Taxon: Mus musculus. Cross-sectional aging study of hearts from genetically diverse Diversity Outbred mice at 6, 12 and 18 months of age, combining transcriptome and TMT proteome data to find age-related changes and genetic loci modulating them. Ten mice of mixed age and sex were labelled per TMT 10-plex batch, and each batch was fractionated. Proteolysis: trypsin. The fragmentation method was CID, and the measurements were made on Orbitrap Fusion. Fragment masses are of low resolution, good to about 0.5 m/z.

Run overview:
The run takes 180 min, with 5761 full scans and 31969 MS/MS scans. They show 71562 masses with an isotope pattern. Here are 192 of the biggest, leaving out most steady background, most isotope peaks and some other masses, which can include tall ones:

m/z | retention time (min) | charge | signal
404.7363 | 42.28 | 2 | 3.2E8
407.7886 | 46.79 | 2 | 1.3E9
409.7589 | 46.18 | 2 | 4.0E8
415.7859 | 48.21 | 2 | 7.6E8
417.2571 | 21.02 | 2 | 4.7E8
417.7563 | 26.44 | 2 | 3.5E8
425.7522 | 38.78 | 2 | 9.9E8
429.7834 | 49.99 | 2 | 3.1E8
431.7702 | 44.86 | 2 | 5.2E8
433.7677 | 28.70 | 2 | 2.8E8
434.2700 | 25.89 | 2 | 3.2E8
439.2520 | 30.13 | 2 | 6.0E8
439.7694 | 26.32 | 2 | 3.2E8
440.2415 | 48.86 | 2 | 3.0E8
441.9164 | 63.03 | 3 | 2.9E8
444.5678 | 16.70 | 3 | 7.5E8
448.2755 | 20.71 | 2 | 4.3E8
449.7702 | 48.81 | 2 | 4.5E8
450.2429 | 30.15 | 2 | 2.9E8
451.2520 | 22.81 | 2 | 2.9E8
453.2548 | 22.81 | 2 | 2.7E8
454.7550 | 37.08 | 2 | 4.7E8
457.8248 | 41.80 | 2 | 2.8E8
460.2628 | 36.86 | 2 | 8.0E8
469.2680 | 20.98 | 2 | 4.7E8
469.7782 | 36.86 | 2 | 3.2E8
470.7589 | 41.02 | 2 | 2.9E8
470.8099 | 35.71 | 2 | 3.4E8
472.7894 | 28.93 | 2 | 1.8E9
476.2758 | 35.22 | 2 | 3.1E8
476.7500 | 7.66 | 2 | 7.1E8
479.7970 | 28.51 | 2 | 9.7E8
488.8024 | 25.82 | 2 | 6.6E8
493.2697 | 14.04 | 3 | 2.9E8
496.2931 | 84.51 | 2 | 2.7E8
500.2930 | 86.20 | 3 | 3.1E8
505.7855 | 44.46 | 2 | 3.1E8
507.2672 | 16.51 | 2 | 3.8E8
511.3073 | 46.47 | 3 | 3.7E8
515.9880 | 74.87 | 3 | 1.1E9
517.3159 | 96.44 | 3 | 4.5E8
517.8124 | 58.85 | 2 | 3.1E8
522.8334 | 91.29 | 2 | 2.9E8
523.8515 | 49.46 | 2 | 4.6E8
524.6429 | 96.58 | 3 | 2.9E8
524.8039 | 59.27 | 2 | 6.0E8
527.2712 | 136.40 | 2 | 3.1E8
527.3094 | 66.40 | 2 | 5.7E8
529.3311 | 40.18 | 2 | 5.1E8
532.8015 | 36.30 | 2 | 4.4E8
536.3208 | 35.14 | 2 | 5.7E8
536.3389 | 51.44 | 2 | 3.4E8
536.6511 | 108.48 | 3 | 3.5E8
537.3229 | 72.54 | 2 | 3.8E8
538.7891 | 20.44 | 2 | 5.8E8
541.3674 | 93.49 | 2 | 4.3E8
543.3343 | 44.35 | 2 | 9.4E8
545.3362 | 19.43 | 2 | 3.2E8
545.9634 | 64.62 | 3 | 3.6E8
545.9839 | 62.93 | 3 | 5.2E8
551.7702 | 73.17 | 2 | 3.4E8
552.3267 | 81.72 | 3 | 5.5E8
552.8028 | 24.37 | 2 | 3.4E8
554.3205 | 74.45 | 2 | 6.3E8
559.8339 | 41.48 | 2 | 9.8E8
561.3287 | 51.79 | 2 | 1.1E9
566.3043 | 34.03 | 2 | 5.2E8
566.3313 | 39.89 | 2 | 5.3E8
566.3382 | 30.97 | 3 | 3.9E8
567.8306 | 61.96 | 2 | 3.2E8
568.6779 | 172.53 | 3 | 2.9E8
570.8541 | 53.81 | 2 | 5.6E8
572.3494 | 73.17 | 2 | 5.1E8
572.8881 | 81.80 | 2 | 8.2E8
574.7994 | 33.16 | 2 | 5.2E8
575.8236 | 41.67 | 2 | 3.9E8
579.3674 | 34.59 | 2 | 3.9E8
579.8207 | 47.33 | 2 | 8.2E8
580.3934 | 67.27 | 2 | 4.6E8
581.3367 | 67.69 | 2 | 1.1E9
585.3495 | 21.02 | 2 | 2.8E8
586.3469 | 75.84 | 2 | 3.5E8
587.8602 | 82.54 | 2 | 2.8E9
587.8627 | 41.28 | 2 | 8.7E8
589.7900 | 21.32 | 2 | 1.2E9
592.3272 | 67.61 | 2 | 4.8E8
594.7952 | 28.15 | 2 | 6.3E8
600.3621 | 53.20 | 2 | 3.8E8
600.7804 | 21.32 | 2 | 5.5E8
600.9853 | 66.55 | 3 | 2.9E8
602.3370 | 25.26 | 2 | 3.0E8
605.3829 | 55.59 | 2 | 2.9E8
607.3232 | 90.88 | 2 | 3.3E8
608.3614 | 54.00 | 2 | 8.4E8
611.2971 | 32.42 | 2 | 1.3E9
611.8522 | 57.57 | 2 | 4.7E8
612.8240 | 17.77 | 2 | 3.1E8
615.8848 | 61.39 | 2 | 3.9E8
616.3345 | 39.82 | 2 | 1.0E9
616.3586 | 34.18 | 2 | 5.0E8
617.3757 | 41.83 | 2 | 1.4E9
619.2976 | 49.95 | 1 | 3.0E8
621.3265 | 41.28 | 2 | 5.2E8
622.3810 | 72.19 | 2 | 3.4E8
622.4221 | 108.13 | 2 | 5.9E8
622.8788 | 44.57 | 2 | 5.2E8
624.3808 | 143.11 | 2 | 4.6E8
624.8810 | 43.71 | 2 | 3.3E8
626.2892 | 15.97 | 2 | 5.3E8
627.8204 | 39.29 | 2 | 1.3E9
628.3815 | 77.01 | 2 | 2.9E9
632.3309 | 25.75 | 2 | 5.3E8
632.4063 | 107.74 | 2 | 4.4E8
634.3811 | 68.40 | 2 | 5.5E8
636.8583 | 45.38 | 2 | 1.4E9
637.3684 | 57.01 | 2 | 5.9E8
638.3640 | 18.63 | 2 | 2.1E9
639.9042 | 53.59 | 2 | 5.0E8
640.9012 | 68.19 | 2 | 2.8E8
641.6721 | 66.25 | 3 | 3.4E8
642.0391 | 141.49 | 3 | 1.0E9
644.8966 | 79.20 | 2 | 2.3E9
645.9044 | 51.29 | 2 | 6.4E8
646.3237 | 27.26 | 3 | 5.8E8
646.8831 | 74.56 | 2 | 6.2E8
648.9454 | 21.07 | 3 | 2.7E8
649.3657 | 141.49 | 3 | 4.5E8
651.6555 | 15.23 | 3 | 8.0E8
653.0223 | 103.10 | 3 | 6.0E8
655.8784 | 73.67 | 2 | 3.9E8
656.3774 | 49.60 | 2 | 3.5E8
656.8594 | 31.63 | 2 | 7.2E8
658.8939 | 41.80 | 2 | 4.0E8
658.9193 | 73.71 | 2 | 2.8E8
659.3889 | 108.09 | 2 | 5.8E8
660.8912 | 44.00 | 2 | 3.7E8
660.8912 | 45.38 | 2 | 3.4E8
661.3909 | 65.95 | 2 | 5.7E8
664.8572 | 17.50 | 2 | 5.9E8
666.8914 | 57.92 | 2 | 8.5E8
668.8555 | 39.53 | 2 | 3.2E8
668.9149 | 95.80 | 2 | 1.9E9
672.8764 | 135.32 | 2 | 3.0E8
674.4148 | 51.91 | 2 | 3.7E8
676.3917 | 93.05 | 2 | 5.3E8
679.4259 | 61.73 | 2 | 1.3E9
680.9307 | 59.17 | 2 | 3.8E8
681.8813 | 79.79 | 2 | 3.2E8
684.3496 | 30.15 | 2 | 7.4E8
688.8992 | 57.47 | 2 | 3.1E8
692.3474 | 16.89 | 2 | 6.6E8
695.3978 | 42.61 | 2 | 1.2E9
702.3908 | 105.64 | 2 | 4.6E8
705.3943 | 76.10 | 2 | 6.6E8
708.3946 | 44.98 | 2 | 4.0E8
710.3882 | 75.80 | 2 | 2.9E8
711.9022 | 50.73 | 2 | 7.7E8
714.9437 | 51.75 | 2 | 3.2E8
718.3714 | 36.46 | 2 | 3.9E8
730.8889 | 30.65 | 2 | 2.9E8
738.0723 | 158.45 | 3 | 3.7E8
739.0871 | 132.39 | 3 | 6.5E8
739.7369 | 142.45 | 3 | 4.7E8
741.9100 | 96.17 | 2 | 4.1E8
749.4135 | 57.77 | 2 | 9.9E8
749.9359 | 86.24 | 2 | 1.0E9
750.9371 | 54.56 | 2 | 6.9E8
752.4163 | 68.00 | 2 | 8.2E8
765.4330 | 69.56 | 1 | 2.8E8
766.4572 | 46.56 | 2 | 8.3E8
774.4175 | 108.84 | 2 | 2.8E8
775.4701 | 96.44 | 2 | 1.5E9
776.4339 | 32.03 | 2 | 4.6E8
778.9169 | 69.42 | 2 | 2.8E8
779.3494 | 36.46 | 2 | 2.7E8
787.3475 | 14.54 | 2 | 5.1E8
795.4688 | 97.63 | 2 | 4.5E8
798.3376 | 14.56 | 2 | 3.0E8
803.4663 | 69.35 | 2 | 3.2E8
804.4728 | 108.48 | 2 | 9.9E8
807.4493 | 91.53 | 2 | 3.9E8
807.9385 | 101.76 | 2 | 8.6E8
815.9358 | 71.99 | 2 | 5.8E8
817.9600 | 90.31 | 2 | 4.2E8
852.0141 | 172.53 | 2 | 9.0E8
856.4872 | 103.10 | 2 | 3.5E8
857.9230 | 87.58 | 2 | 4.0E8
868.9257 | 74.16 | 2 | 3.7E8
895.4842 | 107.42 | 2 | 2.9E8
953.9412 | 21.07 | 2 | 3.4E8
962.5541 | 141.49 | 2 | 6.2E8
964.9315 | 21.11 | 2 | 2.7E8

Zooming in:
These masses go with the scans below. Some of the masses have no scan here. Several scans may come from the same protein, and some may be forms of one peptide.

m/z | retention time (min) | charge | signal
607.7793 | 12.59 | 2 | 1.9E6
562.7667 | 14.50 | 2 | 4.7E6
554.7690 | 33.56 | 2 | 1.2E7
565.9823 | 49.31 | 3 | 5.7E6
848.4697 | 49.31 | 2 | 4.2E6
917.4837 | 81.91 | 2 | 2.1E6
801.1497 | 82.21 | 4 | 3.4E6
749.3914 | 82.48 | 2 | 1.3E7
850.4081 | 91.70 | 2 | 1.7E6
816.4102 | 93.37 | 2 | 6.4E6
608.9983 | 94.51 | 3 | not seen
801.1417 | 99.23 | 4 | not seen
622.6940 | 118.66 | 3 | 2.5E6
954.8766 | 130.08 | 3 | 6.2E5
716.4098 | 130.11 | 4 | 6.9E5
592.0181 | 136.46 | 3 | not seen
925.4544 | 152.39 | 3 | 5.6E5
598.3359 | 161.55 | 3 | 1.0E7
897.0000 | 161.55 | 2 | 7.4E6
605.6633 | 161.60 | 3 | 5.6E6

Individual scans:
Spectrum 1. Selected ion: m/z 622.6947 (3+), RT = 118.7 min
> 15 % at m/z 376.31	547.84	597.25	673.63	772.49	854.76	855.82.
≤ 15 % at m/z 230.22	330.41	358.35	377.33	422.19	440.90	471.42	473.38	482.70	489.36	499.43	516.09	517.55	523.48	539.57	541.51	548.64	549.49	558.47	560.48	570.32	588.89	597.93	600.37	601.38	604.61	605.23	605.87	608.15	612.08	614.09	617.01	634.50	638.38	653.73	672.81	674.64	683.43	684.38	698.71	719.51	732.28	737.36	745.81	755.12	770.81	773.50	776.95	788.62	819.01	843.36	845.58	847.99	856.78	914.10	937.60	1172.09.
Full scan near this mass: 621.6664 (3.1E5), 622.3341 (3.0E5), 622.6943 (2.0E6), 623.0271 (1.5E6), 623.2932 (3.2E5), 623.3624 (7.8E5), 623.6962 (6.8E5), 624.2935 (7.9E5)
Candidates, best first: {"(+229.16)-QISVDVANDLALK(+229.16) plus a sodium ion in place of a proton (+21.982 Da), site not determined": "highly likely"}
Protein: Dystrophin (Dmd, P11531)
Assigned peaks: 376.31 (y1), 489.36 (y2), 560.48 (y3), 673.63 (y4), 547.84 (y8++), 755.12 (y12++), 471.42 (b2), 558.47 (b3), 772.49 (b5), 597.25 (b9++), 358.35 (b1 or y1-H2O), 617.01 (parent-H2O+++), 377.33 (y1 isotope), 674.64 (y4 isotope), 773.50 (b5 isotope)

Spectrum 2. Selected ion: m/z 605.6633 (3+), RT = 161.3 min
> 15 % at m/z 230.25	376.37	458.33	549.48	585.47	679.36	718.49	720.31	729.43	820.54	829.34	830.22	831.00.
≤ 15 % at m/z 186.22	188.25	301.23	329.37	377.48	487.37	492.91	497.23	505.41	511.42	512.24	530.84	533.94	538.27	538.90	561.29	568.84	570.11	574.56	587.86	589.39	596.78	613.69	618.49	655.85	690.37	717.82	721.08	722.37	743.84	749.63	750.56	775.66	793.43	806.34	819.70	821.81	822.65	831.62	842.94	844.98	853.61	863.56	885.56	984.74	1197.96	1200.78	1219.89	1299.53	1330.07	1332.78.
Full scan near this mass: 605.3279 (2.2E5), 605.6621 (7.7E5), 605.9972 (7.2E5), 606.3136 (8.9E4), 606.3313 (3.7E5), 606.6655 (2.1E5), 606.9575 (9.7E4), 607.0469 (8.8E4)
Candidates, best first: not identified

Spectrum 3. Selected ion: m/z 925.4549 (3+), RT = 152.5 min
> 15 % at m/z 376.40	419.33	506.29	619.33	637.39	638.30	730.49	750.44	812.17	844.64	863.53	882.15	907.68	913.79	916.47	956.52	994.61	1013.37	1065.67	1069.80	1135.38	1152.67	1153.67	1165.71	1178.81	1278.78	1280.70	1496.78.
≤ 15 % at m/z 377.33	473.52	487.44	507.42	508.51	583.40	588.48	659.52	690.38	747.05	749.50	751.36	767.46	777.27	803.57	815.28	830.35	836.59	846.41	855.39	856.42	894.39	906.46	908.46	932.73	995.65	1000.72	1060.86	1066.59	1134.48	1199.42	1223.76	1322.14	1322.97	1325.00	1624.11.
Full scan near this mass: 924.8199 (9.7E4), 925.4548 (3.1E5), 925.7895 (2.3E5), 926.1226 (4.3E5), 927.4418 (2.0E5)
Candidates, best first: {"(+229.16)-GTVTAANSSFLTDGASAMLIMSEDR": "almost certain"}
Protein: Trifunctional enzyme subunit beta, mitochondrial (Hadhb, Q99JY0)
Assigned peaks: 419.33 (y3), 506.29 (y4), 637.39 (y5), 750.44 (y6), 863.53 (y7), 994.61 (y8), 1065.67 (y9), 1152.67 (y10), 1223.76 (y11), 1280.70 (y12), 1496.78 (y14), 487.44 (b3), 588.48 (b4), 659.52 (b5), 730.49 (b6), 844.64 (b7), 1165.71 (b10), 1278.78 (b11), 812.17 (b15++), 855.39 (b16++), 956.52 (b18++), 1013.37 (b19++), 1069.80 (b20++), 1135.38 (b21++), 1178.81 (b22++), 619.33 (y5-H2O), 1000.72 (b9-H2O), 767.46 (b14-H2O++), 882.15 (b17-H2O++), 1060.86 (b20-H2O++), 507.42 (y4 isotope), 638.30 (y5 isotope), 751.36 (y6 isotope), 995.65 (y8 isotope), 1066.59 (y9 isotope), 1153.67 (y10 isotope)

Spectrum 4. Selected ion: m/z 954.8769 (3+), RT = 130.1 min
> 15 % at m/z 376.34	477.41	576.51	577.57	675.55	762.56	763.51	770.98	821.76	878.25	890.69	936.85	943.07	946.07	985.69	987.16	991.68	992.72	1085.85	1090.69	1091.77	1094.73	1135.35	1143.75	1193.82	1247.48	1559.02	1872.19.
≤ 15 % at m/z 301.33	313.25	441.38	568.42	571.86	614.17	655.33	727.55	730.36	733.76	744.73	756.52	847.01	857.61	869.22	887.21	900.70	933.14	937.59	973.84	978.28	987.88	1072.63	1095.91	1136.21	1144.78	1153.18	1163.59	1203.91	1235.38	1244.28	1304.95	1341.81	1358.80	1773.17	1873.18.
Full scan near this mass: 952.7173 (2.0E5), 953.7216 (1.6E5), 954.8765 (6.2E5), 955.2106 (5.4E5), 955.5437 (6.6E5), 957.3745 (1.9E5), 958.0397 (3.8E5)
Candidates, best first: {"(+229.16)-APGLSTTGASASQTVTLVTQSVVTK(+229.16)": "almost certain"}
Protein: Dystrophin (Dmd, P11531)
Assigned peaks: 376.34 (y1), 477.41 (y2), 576.51 (y3), 675.55 (y4), 762.56 (y5), 890.69 (y6), 991.68 (y7), 1090.69 (y8), 1203.91 (y9), 1304.95 (y10), 301.33 (b1), 568.42 (b4), 756.52 (b6), 857.61 (b7), 985.69 (b9), 1072.63 (b10), 1143.75 (b11), 1358.80 (b13), 730.36 (b14++), 1559.02 (b15), 1872.19 (b18), 936.85 (b18++), 987.16 (b19++), 1094.73 (b21++), 1193.82 (b23++), 1244.28 (b24++), 1341.81 (b13-NH3), 770.98 (b15-H2O++), 821.76 (b16-H2O++), 878.25 (b17-H2O++), 978.28 (b19-H2O++), 1085.85 (b21-H2O++), 1135.35 (b22-H2O++), 1235.38 (b24-H2O++), 887.21 (b17++ or y15-H2O++), 1773.17 (b17 or y15-H2O), 577.57 (y3 isotope), 763.51 (y5 isotope), 992.72 (y7 isotope), 1091.77 (y8 isotope), 1144.78 (b11 isotope), 1873.18 (b18 isotope)

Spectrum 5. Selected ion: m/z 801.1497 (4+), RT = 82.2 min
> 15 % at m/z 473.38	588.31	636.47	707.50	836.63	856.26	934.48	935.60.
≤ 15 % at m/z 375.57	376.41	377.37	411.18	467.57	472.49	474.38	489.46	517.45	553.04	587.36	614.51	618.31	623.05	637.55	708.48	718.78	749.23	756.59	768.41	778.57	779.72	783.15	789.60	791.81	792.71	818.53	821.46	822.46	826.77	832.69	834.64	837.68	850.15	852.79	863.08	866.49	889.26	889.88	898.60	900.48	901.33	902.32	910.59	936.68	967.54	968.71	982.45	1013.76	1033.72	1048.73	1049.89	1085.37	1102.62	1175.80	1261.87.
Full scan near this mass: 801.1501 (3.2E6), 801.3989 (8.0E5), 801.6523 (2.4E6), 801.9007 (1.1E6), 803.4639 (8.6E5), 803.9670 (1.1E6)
Candidates, best first: no peptide assigned

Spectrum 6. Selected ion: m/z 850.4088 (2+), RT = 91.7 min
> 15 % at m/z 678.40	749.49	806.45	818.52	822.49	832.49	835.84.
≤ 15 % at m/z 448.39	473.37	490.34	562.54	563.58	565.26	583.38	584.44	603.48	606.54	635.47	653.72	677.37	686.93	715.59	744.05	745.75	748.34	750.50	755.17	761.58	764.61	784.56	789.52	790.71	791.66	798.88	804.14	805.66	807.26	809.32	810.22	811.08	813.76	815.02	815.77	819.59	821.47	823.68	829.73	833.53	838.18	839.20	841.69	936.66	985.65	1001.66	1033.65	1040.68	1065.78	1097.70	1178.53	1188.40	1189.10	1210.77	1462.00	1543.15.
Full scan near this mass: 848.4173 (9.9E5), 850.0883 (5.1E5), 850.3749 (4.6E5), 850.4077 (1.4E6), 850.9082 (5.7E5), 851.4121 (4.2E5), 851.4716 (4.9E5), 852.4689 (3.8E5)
Candidates, best first: {"(+229.16)-MEIWM(+15.99)ENFAQR": "highly likely"}
Protein: Dystrophin (Dmd, P11531)
Assigned peaks: 635.47 (y5), 764.61 (y6), 1097.70 (y8), 1210.77 (y9), 490.34 (b2), 603.48 (b3), 789.52 (b4), 936.66 (b5), 1065.78 (b6), 841.69 (parent-H2O++), 790.71 (b4 isotope)

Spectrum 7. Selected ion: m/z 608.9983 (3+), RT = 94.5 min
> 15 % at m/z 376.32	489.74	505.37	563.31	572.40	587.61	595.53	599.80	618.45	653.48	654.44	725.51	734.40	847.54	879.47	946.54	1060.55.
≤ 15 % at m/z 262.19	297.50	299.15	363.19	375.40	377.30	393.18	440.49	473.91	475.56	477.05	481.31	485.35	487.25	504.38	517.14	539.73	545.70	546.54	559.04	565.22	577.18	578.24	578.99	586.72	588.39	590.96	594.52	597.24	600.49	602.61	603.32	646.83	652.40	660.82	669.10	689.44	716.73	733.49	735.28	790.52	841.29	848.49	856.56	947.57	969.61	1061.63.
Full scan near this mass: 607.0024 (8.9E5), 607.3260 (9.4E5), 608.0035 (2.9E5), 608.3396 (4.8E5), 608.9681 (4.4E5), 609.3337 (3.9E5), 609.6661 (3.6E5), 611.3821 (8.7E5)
Candidates, best first: {"(+229.16)-VEM(+15.99)EIVNM(+15.99)LEK(+229.16)": "almost certain"}
Protein: Tropomodulin-1 (Tmod1, P49813)
Assigned peaks: 376.32 (y1), 505.37 (y2), 618.45 (y3), 879.47 (y5), 440.49 (y5++), 489.74 (y6++), 546.54 (y7++), 734.40 (b4), 847.54 (b5), 946.54 (b6), 473.91 (b6++), 1060.55 (b7), 660.82 (b9++), 725.51 (b10++), 487.25 (y2-H2O), 600.49 (y3-H2O), 595.53 (b8-H2O++), 603.32 (parent-H2O+++), 377.30 (y1 isotope), 735.28 (b4 isotope), 848.49 (b5 isotope), 947.57 (b6 isotope), 1061.63 (b7 isotope)

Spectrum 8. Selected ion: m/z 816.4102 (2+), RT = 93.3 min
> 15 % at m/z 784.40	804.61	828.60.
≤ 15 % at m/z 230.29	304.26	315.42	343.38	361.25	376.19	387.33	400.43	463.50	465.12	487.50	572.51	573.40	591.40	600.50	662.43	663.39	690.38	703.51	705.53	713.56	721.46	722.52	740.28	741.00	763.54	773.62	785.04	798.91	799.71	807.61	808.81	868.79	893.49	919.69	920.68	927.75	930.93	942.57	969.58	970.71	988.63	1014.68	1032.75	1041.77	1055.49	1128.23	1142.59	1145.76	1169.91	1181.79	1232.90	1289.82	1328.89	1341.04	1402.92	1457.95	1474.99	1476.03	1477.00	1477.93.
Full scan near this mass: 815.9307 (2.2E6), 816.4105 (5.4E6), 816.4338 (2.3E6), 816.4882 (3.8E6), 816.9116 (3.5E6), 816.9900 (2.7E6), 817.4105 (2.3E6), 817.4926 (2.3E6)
Candidates, best first: {"(+229.16)-M(+15.99)ISGMYMGELVR": "about even", "(+229.16)-MISGMYM(+15.99)GELVR": "less likely", "(+229.16)-MISGM(+15.99)YMGELVR": "less likely"}
The peaks do not settle the modification site.
Protein: Hexokinase-2 (Hk2, O08528)
Assigned peaks for the leading candidate: 387.33 (y3), 1142.59 (y10)

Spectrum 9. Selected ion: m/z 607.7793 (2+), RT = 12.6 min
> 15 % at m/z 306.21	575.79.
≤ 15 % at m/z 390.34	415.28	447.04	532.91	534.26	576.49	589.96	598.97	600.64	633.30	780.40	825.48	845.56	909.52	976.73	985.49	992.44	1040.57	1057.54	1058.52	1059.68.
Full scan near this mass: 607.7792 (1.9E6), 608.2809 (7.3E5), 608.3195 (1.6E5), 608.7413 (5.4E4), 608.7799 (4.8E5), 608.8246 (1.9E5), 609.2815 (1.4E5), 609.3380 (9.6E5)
Candidates, best first: {"(+229.16)-C(+57.02)GSVM(+15.99)EMR": "almost certain"}
Protein: Sodium/potassium-transporting ATPase subunit alpha-1 (Atp1a1, Q8VDN2)
Assigned peaks: 306.21 (y2), 825.48 (y7), 909.52 (b6), 1040.57 (b7)

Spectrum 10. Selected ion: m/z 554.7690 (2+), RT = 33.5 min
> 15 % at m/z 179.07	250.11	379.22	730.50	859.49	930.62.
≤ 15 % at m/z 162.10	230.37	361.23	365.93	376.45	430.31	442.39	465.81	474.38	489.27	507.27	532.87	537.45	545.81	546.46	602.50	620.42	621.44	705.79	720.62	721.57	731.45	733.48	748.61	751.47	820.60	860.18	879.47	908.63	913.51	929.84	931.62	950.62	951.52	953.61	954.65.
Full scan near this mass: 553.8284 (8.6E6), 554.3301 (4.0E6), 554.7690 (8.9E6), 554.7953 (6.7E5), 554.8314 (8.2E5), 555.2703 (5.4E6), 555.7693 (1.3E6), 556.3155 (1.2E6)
Candidates, best first: {"(+229.16)-MQLQEAC(+57.02)": "almost certain"}
Protein: Tripartite motif-containing protein 72 (Trim72, Q1XH17)
Assigned peaks: 179.07 (y1), 250.11 (y2), 379.22 (y3), 507.27 (y4), 620.42 (y5), 748.61 (y6), 361.23 (b1), 602.50 (b3), 730.50 (b4), 859.49 (b5), 930.62 (b6), 162.10 (y1-NH3), 545.81 (parent-H2O++), 621.44 (y5 isotope), 931.62 (b6 isotope)

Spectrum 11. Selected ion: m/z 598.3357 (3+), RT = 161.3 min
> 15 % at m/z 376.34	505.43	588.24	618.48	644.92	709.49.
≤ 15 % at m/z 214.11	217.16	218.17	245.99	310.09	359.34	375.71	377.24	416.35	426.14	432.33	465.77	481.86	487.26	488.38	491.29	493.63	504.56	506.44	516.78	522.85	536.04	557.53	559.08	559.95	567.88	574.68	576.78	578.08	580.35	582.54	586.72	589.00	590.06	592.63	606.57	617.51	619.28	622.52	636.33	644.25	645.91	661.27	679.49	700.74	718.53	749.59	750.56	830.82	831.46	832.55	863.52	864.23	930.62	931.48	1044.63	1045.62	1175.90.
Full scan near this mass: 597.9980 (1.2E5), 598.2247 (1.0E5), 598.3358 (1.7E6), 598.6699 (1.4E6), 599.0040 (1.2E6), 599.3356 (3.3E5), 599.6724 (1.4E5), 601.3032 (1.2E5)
Relative to scan 7, the neutral mass is about 31.99 Da lighter. Shared peaks include scan 7's y1, y2 and y3. Shifted by that mass, divided by the ion's charge: scan 7's b9++ to 644.92, b10++ to 709.49.
Candidates, best first: {"(+229.16)-VEMEIVNMLEK(+229.16)": "almost certain"}
Protein: Tropomodulin-1 (Tmod1, P49813)
Assigned peaks: 376.34 (y1), 505.43 (y2), 618.48 (y3), 749.59 (y4), 863.52 (y5), 432.33 (y5++), 718.53 (b4), 831.46 (b5), 416.35 (b5++), 930.62 (b6), 465.77 (b6++), 1044.63 (b7), 522.85 (b7++), 588.24 (b8++), 644.92 (b9++), 709.49 (b10++), 359.34 (y1-NH3), 377.24 (y1 isotope), 506.44 (y2 isotope), 619.28 (y3 isotope), 750.56 (y4 isotope), 832.55 (b5 isotope), 931.48 (b6 isotope), 1045.62 (b7 isotope)

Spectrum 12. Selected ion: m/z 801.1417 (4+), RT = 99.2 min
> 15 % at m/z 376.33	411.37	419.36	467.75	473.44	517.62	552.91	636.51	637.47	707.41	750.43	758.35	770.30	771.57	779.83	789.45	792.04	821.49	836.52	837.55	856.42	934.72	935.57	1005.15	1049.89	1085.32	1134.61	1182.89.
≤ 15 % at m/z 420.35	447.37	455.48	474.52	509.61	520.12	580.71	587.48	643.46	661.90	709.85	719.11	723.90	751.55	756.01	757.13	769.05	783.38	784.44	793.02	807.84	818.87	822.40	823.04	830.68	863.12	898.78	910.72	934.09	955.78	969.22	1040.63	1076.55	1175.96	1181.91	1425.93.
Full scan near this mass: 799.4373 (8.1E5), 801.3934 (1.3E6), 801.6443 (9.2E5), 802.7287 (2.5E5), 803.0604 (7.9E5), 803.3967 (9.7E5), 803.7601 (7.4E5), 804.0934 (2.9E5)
Candidates, best first: not identified

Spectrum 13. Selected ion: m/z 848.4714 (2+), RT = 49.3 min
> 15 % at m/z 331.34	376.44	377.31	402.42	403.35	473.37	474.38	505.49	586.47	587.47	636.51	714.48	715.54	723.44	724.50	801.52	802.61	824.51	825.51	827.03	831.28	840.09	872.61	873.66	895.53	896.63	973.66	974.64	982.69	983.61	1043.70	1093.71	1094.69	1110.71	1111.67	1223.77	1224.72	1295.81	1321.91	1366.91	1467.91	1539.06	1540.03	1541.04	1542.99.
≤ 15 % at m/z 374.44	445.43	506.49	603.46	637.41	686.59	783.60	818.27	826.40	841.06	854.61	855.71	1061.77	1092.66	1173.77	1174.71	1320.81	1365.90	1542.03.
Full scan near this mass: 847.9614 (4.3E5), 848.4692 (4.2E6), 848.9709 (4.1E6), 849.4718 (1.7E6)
Candidates, best first: {"(+229.16)-TAALQSATSMEK(+229.16)": "almost certain"}
Protein: Dystrophin (Dmd, P11531)
Assigned peaks: 376.44 (y1), 505.49 (y2), 636.51 (y3), 723.44 (y4), 824.51 (y5), 895.53 (y6), 982.69 (y7), 1110.71 (y8), 1223.77 (y9), 1365.90 (y11), 331.34 (b1), 402.42 (b2), 473.37 (b3), 586.47 (b4), 714.48 (b5), 801.52 (b6), 872.61 (b7), 973.66 (b8), 1320.81 (b11), 1092.66 (y8-H2O), 1093.71 (y8-NH3), 783.60 (b6-H2O), 854.61 (b7-H2O), 1043.70 (b9-NH3), 1173.77 (b10-H2O), 1174.71 (b10-NH3), 374.44 (a2), 445.43 (a3), 686.59 (a5), 403.35 (b2 isotope), 506.49 (y2 isotope)

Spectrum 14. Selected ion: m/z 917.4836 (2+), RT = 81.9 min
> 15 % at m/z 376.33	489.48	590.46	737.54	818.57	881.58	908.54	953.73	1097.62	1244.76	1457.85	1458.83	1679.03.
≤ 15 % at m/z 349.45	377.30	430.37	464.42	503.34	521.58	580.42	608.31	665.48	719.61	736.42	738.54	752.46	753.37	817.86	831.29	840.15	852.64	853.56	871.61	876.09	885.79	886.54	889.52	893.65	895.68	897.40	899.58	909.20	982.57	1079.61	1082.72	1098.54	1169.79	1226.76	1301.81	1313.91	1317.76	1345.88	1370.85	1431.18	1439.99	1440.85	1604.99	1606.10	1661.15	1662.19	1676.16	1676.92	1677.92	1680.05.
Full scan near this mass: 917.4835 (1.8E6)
Candidates, best first: {"(+229.16)-FSGSGSETDFTLK(+229.16)": "almost certain"}
Protein: Immunoglobulin kappa variable 1-132 (Igkv1-132, A0A0B4J1H9)
Assigned peaks: 376.33 (y1), 489.48 (y2), 737.54 (y4), 852.64 (y5), 953.73 (y6), 1082.72 (y7), 1169.79 (y8), 1226.76 (y9), 1313.91 (y10), 1370.85 (y11), 1457.85 (y12), 377.30 (b1), 464.42 (b2), 521.58 (b3), 608.31 (b4), 665.48 (b5), 752.46 (b6), 881.58 (b7), 982.57 (b8), 1097.62 (b9), 1244.76 (b10), 1458.83 (b12), 719.61 (y4-H2O), 503.34 (b3-H2O), 1079.61 (b9-H2O), 349.45 (a1), 580.42 (a4), 1317.76 (a11), 590.46 (b4-H2O or y3), 1440.85 (y12-NH3 or b12-H2O), 908.54 (parent-H2O++), 738.54 (y4 isotope), 753.37 (b6 isotope), 1098.54 (b9 isotope)

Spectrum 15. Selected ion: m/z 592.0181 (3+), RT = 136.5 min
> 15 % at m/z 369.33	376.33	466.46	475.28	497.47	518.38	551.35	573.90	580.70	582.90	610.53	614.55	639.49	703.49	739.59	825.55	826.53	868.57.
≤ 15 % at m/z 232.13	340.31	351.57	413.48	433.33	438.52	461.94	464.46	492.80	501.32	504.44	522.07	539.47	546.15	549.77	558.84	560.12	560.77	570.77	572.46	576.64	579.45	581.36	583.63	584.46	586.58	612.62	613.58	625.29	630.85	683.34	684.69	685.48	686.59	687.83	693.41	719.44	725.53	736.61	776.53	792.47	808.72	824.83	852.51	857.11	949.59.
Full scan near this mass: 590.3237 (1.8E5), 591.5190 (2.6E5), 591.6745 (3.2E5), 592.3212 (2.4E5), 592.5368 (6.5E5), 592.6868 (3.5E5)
Candidates, best first: {"(+229.16)-SALLPNPLELQPPR": "almost certain"}
Protein: Phosphatidylinositol 3,4,5-trisphosphate 5-phosphatase 2 (Inppl1, Q6P549)
Assigned peaks: 369.33 (y3), 497.47 (y4), 610.53 (y5), 739.59 (y6), 852.51 (y7), 949.59 (y8), 475.28 (y8++), 580.70 (y10++), 501.32 (b3), 614.55 (b4), 825.55 (b6), 461.94 (b7++), 518.38 (b8++), 582.90 (b9++), 639.49 (b10++), 703.49 (b11++), 826.53 (b6 isotope)

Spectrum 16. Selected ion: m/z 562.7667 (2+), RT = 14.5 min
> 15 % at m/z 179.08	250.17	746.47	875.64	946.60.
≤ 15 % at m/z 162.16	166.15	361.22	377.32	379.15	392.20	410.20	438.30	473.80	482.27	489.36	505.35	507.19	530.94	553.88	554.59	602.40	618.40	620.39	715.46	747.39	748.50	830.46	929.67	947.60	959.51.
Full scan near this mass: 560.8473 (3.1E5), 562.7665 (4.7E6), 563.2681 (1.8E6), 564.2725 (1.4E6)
Relative to scan 10, this peptide measures about 16.00 Da heavier. Shared peaks include that scan's y1, y2, y3, y4 and y5. Moved by the same mass: scan 10's b1 to 377.32, b3 to 618.40, b4 to 746.47, b5 to 875.64, b6 to 946.60.
Candidates, best first: {"(+229.16)-M(+15.99)QLQEAC(+57.02)": "almost certain"}
Protein: Tripartite motif-containing protein 72 (Trim72, Q1XH17)
Assigned peaks: 179.08 (y1), 250.17 (y2), 379.15 (y3), 507.19 (y4), 620.39 (y5), 377.32 (b1), 505.35 (b2), 618.40 (b3), 746.47 (b4), 875.64 (b5), 946.60 (b6), 162.16 (y1-NH3), 361.22 (y3-H2O), 929.67 (b6-NH3), 553.88 (parent-H2O++), 747.39 (b4 isotope), 947.60 (b6 isotope)

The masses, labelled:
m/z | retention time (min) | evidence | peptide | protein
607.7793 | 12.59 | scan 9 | (+229.16)-C(+57.02)GSVM(+15.99)EMR | Atp1a1
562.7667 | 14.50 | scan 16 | (+229.16)-M(+15.99)QLQEAC(+57.02) | Trim72
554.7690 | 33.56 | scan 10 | (+229.16)-MQLQEAC(+57.02) | Trim72
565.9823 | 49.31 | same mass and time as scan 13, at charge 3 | (+229.16)-TAALQSATSMEK(+229.16) | Dmd
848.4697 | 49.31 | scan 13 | (+229.16)-TAALQSATSMEK(+229.16) | Dmd
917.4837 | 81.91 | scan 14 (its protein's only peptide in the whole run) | (+229.16)-FSGSGSETDFTLK(+229.16) | Igkv1-132 (rests on one peptide)
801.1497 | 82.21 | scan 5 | unassigned | -
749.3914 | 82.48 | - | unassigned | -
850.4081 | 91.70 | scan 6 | (+229.16)-MEIWM(+15.99)ENFAQR | Dmd
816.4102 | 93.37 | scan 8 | (+229.16)-M(+15.99)ISGMYMGELVR (site uncertain) | Hk2
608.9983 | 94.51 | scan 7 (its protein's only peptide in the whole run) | (+229.16)-VEM(+15.99)EIVNM(+15.99)LEK(+229.16) | Tmod1 (rests on one peptide)
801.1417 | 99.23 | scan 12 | unassigned | -
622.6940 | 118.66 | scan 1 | (+229.16)-QISVDVANDLALK(+229.16) + a sodium ion in place of a proton (+21.982 Da) (site open) | Dmd
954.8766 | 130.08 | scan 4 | (+229.16)-APGLSTTGASASQTVTLVTQSVVTK(+229.16) | Dmd
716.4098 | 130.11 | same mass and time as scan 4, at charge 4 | (+229.16)-APGLSTTGASASQTVTLVTQSVVTK(+229.16) | Dmd
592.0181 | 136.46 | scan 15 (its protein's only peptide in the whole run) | (+229.16)-SALLPNPLELQPPR | Inppl1 (rests on one peptide)
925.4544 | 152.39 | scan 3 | (+229.16)-GTVTAANSSFLTDGASAMLIMSEDR | Hadhb
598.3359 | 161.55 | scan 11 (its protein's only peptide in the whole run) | (+229.16)-VEMEIVNMLEK(+229.16) | Tmod1 (rests on one peptide)
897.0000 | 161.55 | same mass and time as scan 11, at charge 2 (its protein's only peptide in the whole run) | (+229.16)-VEMEIVNMLEK(+229.16) | Tmod1 (rests on one peptide)
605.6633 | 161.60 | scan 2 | unassigned | -

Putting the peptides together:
- Scans 1, 4, 6 and 13: 4 peptides of Dystrophin (Dmd, P11531). These scans cover residues 642-652, 2062-2073, 2421-2445 and 2627-2639 of its 3678 residues.